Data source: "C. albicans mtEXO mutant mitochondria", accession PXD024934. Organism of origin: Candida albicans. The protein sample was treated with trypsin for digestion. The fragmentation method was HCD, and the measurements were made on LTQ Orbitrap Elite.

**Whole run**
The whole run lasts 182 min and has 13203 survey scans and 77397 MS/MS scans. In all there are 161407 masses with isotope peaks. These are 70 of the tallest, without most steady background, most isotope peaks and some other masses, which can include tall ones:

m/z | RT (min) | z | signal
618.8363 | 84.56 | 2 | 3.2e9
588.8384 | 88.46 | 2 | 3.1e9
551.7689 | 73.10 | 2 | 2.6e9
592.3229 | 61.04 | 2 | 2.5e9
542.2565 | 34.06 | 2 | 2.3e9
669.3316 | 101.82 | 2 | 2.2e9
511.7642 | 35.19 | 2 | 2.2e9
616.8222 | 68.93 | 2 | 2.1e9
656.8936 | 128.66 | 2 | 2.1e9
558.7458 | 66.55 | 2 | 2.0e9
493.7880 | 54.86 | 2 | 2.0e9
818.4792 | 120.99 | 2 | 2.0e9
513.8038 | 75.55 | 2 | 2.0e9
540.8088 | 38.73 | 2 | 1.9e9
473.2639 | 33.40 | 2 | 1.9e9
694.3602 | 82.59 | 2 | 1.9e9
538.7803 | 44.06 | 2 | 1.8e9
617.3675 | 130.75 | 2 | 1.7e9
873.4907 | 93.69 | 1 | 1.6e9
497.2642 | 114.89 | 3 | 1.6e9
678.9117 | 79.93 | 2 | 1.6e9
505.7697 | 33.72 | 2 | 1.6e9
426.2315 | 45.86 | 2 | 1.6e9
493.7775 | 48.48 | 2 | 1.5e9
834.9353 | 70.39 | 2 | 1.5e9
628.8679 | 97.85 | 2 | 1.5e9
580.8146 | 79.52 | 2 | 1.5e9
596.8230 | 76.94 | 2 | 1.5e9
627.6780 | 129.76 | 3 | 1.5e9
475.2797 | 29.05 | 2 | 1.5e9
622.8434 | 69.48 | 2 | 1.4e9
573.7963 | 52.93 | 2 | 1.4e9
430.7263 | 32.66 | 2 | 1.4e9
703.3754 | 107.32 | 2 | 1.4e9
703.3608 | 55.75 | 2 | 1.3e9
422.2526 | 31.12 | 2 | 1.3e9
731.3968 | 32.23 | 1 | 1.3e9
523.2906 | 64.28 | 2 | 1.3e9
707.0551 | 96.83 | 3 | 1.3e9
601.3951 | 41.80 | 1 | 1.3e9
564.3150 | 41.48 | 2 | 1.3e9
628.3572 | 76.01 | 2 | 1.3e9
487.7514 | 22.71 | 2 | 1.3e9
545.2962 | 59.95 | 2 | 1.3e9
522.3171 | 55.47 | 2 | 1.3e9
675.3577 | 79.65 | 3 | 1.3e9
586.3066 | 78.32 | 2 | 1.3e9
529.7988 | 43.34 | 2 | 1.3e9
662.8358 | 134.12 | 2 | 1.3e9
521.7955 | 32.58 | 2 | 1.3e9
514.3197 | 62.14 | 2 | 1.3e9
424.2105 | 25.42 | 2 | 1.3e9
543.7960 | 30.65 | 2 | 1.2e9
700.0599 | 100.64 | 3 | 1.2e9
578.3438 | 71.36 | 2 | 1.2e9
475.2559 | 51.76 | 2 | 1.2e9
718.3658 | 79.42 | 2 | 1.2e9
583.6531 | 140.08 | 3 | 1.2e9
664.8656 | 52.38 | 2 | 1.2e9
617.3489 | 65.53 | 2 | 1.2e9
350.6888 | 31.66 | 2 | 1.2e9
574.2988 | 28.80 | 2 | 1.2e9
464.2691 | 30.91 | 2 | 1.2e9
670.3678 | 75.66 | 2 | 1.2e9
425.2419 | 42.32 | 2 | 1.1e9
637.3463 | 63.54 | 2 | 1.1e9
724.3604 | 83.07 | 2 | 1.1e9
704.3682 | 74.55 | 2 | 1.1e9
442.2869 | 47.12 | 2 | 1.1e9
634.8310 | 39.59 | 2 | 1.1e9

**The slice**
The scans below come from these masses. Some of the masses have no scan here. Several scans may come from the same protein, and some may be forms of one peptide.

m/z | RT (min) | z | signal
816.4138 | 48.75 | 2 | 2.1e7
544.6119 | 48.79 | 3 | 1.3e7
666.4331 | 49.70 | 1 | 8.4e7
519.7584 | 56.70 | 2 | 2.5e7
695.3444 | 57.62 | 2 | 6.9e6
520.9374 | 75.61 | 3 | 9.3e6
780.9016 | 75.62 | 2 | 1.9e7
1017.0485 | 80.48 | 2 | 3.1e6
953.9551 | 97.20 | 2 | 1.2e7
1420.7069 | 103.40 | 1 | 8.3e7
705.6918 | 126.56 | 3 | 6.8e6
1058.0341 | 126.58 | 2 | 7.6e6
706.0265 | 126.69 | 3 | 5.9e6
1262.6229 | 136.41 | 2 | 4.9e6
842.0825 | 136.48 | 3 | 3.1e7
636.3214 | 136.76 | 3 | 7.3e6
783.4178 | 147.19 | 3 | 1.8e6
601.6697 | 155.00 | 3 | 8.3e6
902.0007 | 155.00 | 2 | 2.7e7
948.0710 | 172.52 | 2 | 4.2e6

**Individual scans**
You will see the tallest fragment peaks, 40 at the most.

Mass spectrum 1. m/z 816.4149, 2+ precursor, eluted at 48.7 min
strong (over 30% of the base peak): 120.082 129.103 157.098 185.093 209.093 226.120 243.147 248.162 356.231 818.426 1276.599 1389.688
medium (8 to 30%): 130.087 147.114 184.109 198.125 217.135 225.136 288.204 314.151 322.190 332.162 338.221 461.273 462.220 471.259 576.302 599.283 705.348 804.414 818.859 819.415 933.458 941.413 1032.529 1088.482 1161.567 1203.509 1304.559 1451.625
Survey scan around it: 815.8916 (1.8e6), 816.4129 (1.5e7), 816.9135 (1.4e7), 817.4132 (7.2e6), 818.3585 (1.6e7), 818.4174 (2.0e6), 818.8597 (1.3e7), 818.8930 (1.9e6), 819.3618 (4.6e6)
Top candidate: NKIDEVEVEDNVTK
Est. probability: 99%
Protein: Tyrosine--tRNA ligase (CAALFM_C601050WA, Q59WU2)
Fragment matches:
y1 +K 147.11
y2 +T 248.16
y4 +NV 461.27
y5 +D 576.30
y6 +E 705.35
y7 +V 804.41
y8 +E 933.46
y9 +V 1032.53
y10 +E 1161.57
y11 +D 1276.60
y12 +I 1389.69
b2 +NK 243.15
b3 +I 356.23
b4 +D 471.26
y1-H2O 129.10
y1-NH3 130.09
b2-H2O 225.14
b2-NH3 226.12
b3-H2O 338.22

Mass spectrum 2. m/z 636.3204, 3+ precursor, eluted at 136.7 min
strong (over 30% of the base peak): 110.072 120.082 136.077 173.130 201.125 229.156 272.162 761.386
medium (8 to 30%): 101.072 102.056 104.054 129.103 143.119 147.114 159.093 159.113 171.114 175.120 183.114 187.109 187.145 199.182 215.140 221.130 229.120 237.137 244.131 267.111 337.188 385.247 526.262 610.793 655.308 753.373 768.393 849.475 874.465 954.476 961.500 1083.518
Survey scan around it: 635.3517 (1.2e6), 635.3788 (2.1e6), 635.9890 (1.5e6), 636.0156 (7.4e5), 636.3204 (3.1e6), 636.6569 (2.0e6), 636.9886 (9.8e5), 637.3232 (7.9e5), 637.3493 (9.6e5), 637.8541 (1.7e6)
Top candidate: EGTLSVVHEWLESYTR at M+1
Est. probability: 99%
Protein: Transcription elongation factor SPT6 (SPT6, Q3MNT0)
Fragment matches:
y1 +R 175.12
y4 +SYT 526.26
y5 +E 655.31
y6 +L 768.39
y7 +W 954.48
y8 +E 1083.52
y9^2+ +H 610.79
y12^2+ +SVV 753.37
a1 102.06
internal GTL 272.16
H immonium 110.07
Y immonium 136.08
W immonium 159.09

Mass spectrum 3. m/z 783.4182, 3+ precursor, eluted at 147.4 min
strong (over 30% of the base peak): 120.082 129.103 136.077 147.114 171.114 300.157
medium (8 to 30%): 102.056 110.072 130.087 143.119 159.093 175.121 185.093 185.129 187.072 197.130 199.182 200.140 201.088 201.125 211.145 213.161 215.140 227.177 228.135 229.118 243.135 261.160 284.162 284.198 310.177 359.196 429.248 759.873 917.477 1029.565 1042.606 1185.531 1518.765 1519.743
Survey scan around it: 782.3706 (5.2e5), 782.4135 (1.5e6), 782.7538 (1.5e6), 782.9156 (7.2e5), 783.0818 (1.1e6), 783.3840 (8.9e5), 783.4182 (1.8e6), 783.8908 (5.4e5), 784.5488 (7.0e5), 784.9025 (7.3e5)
Top candidate: not identified

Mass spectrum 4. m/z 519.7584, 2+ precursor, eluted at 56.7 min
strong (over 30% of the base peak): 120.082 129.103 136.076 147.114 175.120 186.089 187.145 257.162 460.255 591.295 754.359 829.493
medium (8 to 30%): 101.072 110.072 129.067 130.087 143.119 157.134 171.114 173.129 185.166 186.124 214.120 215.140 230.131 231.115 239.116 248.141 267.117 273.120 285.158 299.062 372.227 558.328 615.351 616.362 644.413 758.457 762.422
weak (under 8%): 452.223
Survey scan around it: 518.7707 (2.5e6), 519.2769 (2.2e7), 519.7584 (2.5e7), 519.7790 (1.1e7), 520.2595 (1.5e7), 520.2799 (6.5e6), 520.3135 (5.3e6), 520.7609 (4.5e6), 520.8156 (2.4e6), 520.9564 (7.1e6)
Top candidate: AGGVYMGLDR
Est. probability: 99%
Protein: Tyrosine--tRNA ligase (CAALFM_C601050WA, Q59WU2)
Fragment matches:
y1 +R 175.12
y4 +GLD 460.26
y5 +M 591.30
y6 +Y 754.36
b2 +AG 129.07
b3 +G 186.09
b4 +V 285.16
y2-NH3 273.12
a2 101.07
a4 257.16
internal GGV 214.12
Y immonium 136.08

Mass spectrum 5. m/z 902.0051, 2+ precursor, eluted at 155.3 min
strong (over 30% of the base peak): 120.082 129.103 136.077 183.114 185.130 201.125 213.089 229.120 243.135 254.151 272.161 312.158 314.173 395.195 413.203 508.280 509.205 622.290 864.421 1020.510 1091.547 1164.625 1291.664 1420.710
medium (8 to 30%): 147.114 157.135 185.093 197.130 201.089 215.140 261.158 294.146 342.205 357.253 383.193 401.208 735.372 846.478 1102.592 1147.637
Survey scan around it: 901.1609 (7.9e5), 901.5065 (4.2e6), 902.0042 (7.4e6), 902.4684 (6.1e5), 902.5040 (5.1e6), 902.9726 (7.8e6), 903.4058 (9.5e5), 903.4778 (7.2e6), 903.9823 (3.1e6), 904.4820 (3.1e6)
Top candidate: DPVTIIPTIYELTEAK
Est. probability: 90%
Protein: Tyrosine--tRNA ligase (CAALFM_C601050WA, Q59WU2)
Fragment matches:
y1 +K 147.11
y10 1164.63
b2 +DP 213.09
b3 +V 312.16
b4 +T 413.20
y1-H2O 129.10
y2-NH3 201.13
b3-H2O 294.15
b4-H2O 395.20
b5-H2O 508.28
a2 185.09
Y immonium 136.08

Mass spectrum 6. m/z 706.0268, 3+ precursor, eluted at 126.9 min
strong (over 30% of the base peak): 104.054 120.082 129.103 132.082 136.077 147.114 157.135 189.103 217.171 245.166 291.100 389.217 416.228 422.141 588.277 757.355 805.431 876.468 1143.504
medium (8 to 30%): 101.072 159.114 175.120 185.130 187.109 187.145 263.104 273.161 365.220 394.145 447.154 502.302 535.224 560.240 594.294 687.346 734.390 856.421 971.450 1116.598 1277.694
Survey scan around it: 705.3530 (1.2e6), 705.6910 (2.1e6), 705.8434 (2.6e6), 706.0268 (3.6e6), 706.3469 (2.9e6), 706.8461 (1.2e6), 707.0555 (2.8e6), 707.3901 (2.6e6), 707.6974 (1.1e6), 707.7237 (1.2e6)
Top candidate: MSGNDVVGLVGGATGLVGDPSGR at M+1
Est. probability: 60%
Alternative assignments: anything else (prob. 40%)
Protein: Tyrosine--tRNA ligase (CAALFM_C601050WA, Q59WU2), if the peptide is right
Fragment matches:
y1 +R 175.12
y4 +PSG 416.23
y6 +GD 588.28
y7 +V 687.35
M immonium 104.05

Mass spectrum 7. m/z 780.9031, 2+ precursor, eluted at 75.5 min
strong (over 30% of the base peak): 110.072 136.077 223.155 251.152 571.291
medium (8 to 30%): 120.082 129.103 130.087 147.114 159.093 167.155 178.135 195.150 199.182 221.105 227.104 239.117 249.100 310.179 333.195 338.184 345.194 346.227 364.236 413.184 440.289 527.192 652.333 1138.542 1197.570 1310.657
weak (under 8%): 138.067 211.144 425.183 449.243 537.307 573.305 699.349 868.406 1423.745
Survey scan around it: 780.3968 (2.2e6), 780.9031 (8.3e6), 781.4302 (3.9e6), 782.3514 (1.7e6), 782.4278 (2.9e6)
Top candidate: HLIESITDDNLYK
Est. probability: 99%
Protein: Tyrosine--tRNA ligase (CAALFM_C601050WA, Q59WU2)
Fragment matches:
y1 +K 147.11
y2 +Y 310.18
y4 +NL 537.31
y5 +D 652.33
y7 +TD 868.41
y10 +ESI 1197.57
y11 +I 1310.66
y12 +L 1423.75
b2 +HL 251.15
b3 +I 364.24
b10 1138.54
y1-H2O 129.10
y1-NH3 130.09
b3-H2O 346.23
a2 223.16
H immonium 110.07
Y immonium 136.08

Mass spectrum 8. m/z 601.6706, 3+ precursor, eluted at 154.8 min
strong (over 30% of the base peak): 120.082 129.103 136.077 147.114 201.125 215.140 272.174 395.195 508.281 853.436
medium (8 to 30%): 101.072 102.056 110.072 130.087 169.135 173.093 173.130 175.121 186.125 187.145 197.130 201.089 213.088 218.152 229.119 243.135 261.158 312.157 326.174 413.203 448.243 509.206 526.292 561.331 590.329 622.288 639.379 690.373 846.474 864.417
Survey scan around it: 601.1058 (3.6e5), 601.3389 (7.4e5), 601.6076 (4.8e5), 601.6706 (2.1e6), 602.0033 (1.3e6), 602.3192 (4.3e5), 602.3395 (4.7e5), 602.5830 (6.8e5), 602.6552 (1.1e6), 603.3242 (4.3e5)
Same neutral mass as scan 5, in a different charge state. Shared peaks include scan 5's b2, b3, b4 and y1.
Top candidate: DPVTIIPTIYELTEAK
Est. probability: 99%
Protein: Tyrosine--tRNA ligase (CAALFM_C601050WA, Q59WU2)
Fragment matches:
y1 +K 147.11
y2 +A 218.15
y4 +TE 448.24
y5 +L 561.33
y6 +E 690.37
y7 +Y 853.44
b2 +DP 213.09
b3 +V 312.16
b4 +T 413.20
b5 +I 526.29
b6 +I 639.38
y1-H2O 129.10
y1-NH3 130.09
y2-NH3 201.13
b4-H2O 395.20
b5-H2O 508.28
internal PV-CO 169.14
internal EA-CO 173.09
internal TI-CO 187.15
internal PV 197.13
internal EA 201.09
internal TI 215.14
internal EL 243.14
E immonium 102.06
Y immonium 136.08

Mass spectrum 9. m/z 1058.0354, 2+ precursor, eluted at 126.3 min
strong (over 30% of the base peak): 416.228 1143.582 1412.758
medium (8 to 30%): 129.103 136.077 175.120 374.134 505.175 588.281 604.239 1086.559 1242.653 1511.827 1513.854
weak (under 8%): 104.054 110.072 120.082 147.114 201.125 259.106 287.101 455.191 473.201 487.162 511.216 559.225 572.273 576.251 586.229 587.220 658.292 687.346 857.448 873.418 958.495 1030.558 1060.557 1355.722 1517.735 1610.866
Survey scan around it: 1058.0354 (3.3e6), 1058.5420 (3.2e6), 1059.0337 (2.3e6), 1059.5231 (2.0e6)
Top candidate: MSGNDVVGLVGGATGLVGDPSGR
Est. probability: 99%
Protein: Tyrosine--tRNA ligase (CAALFM_C601050WA, Q59WU2)
Fragment matches:
y1 +R 175.12
y4 +PSG 416.23
y6 +GD 588.28
y7 +V 687.35
y9 +GL 857.45
y10 +T 958.50
y12 +GA 1086.56
y13 +G 1143.58
y14 +V 1242.65
y15 +L 1355.72
y16 +G 1412.76
y17 +V 1511.83
b5 505.18
b6 +V 604.24
b9 +VGL 873.42
b5-H2O 487.16
b6-H2O 586.23
b6-NH3 587.22
a6 576.25
internal SGN 259.11
internal GND 287.10
internal SGND 374.13
M immonium 104.05

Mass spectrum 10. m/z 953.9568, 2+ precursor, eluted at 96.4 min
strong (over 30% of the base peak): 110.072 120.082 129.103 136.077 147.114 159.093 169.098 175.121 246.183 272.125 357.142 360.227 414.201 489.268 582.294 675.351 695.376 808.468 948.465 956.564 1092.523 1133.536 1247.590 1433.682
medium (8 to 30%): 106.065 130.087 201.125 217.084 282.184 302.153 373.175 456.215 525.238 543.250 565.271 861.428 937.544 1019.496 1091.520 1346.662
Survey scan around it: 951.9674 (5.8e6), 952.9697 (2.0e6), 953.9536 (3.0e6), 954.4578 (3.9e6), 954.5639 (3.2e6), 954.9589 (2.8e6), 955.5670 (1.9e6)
Top candidate: VGDTTSVNNASWWENVK
Est. probability: 99%
Protein: Tyrosine--tRNA ligase (CAALFM_C601050WA, Q59WU2)
Fragment matches:
y1 +K 147.11
y2 +V 246.18
y3 +N 360.23
y4 +E 489.27
y5 +W 675.35
y6 +W 861.43
y7 +S 948.47
y8 +A 1019.50
y9 +N 1133.54
y10 +N 1247.59
y11 +V 1346.66
y12 +S 1433.68
b3 +VGD 272.13
b4 +T 373.18
y1-NH3 130.09
b5-H2O 456.22
b6-H2O 543.25
a2 129.10
internal DT 217.08
W immonium 159.09

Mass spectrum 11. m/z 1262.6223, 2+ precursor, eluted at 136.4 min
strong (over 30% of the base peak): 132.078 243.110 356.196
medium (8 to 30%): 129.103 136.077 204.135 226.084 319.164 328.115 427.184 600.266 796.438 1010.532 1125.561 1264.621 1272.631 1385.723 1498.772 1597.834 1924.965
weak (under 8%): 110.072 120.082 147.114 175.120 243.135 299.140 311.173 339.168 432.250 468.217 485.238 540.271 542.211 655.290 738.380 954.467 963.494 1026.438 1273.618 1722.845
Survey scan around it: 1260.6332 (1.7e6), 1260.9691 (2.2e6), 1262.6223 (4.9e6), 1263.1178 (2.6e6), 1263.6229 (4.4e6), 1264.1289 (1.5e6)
Top candidate: NQIEDPDDVILFDVDNHLIDGK
Est. probability: 99%
Protein: Tyrosine--tRNA ligase (CAALFM_C601050WA, Q59WU2)
Fragment matches:
y1 +K 147.11
y2 +G 204.14
y3 +D 319.16
y4 +I 432.25
y7 +NHL 796.44
y9 +VD 1010.53
y10 +D 1125.56
y11 +F 1272.63
y12 +L 1385.72
y17 1924.97
b2 +NQ 243.11
b3 +I 356.20
b4 +E 485.24
b5 +D 600.27
b9 1026.44
y1-H2O 129.10
y17-NH3^2+ 954.47
b2-NH3 226.08
b3-NH3 339.17
b4-NH3 468.22
internal IE 243.14
internal DPD 328.12
internal PDDV 427.18
internal PDDVI 540.27
H immonium 110.07
F immonium 120.08

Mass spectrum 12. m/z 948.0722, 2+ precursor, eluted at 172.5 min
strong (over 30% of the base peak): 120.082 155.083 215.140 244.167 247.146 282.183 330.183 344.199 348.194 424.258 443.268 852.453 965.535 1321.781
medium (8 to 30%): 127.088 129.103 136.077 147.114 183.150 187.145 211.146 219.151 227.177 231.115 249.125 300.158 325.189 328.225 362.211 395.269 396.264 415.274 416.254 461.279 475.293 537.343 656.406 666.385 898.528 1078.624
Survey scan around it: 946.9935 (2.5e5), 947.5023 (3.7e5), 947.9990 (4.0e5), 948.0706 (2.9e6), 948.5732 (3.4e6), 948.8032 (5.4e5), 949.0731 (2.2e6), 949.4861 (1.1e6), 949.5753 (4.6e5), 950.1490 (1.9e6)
Top candidate: VFTLLPLNVIEGELLPK
Est. probability: 99%
Protein: Tyrosine--tRNA ligase (CAALFM_C601050WA, Q59WU2)
Fragment matches:
y1 +K 147.11
y2 +P 244.17
y6 656.41
y12 1321.78
b2 +VF 247.15
b3 +T 348.19
b4 +L 461.28
y1-H2O 129.10
b3-H2O 330.18
b4-H2O 443.27
a2 219.15
internal LP-CO 183.15
internal TL-CO 187.15
internal LP 211.15
internal TL 215.14
internal LL 227.18
internal FT-H2O 231.12
internal FT 249.13
internal IEG 300.16
internal PLN 325.19
internal TLL 328.23
internal FTL-H2O 344.20
internal FTL 362.21
internal PLNV 424.26
internal FTLL 475.29
internal PLNVI 537.34
internal PLNVIE 666.39
F immonium 120.08

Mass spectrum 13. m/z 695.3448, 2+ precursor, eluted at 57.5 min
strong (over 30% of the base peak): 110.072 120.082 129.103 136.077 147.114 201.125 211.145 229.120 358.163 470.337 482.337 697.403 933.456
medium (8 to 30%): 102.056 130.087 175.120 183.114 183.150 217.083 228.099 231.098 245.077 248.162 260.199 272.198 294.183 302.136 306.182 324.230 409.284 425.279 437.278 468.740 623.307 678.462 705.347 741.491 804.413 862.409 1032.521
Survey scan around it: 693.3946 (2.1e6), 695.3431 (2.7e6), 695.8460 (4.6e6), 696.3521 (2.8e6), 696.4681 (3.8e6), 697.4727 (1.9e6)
Against scan 1, this peptide measures about 242.14 Da lighter. Recurring here: scan 1's y1, y2, y6, y7, y8 and y9. Moved by the same mass: that scan's b4 to 229.12 (b2 here).
Top candidate: IDEVEVEDNVTK
Est. probability: 99%
Protein: Tyrosine--tRNA ligase (CAALFM_C601050WA, Q59WU2)
Fragment matches:
y1 +K 147.11
y2 +T 248.16
y6 705.35
y7 +V 804.41
y8 +E 933.46
y9 +V 1032.52
b2 +ID 229.12
b3 +E 358.16
y1-H2O 129.10
y1-NH3 130.09
a2 201.13
E immonium 102.06

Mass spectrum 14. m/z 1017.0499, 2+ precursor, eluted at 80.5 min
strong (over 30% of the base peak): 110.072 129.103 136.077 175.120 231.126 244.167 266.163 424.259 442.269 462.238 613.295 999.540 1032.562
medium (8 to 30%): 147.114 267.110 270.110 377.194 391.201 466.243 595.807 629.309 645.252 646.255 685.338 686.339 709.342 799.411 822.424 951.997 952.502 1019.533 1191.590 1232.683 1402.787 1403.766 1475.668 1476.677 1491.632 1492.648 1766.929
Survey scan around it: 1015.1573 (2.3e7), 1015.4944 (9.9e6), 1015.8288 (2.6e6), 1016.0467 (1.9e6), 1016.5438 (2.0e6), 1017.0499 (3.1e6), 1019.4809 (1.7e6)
Top candidate: KHEAYGLTVPLLTTSSGEK at M+2
Est. probability: 99%
Protein: Tyrosine--tRNA ligase (CAALFM_C601050WA, Q59WU2)
Fragment matches:
y1 +K 147.11
y7 709.34
y8 +L 822.42
y10 +PL 1032.56
y12 +TV 1232.68
y14 +GL 1402.79
y18^2+ 952.00
b2 +KH 266.16
b4 +EA 466.24
b5 +Y 629.31
b6 +G 686.34
b7 +L 799.41
b9 +TV 999.54
y1-H2O 129.10
b3-H2O 377.19
H immonium 110.07
Y immonium 136.08
y18^2+ isotope 952.50

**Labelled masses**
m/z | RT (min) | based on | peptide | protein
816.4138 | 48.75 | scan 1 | NKIDEVEVEDNVTK | Tyrosine--tRNA ligase (Q59WU2)
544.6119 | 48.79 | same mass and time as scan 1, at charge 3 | NKIDEVEVEDNVTK | Tyrosine--tRNA ligase (Q59WU2)
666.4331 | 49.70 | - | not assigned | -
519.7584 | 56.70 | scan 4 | AGGVYMGLDR | Tyrosine--tRNA ligase (Q59WU2)
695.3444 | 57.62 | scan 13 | IDEVEVEDNVTK | Tyrosine--tRNA ligase (Q59WU2)
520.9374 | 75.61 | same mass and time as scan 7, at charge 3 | HLIESITDDNLYK | Tyrosine--tRNA ligase (Q59WU2)
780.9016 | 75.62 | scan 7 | HLIESITDDNLYK | Tyrosine--tRNA ligase (Q59WU2)
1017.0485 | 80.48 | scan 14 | KHEAYGLTVPLLTTSSGEK at M+2 | Tyrosine--tRNA ligase (Q59WU2)
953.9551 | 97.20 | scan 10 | VGDTTSVNNASWWENVK | Tyrosine--tRNA ligase (Q59WU2)
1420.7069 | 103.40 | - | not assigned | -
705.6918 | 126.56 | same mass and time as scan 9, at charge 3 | MSGNDVVGLVGGATGLVGDPSGR | Tyrosine--tRNA ligase (Q59WU2)
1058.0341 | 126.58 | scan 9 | MSGNDVVGLVGGATGLVGDPSGR | Tyrosine--tRNA ligase (Q59WU2)
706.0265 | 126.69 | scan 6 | MSGNDVVGLVGGATGLVGDPSGR at M+1 (uncertain) | Tyrosine--tRNA ligase (Q59WU2), if the peptide is right
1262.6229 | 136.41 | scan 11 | NQIEDPDDVILFDVDNHLIDGK | Tyrosine--tRNA ligase (Q59WU2)
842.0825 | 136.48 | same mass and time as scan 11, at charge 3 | NQIEDPDDVILFDVDNHLIDGK | Tyrosine--tRNA ligase (Q59WU2)
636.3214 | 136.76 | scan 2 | EGTLSVVHEWLESYTR at M+1 | SPT6
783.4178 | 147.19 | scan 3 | not assigned | -
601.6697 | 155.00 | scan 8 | DPVTIIPTIYELTEAK | Tyrosine--tRNA ligase (Q59WU2)
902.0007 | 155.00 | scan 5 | DPVTIIPTIYELTEAK | Tyrosine--tRNA ligase (Q59WU2)
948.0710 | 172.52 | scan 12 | VFTLLPLNVIEGELLPK | Tyrosine--tRNA ligase (Q59WU2)

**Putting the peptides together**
- Scans 1, 4, 5, 7, 8, 9, 10, 11, 12, 13 and 14: 10 peptides of Tyrosine--tRNA ligase (CAALFM_C601050WA, Q59WU2). These scans cover residues 25-40, 60-72, 111-133, 138-151, 178-194, 280-298, 337-353 and 453-484 of its 501 residues. Scan 6 may belong here too.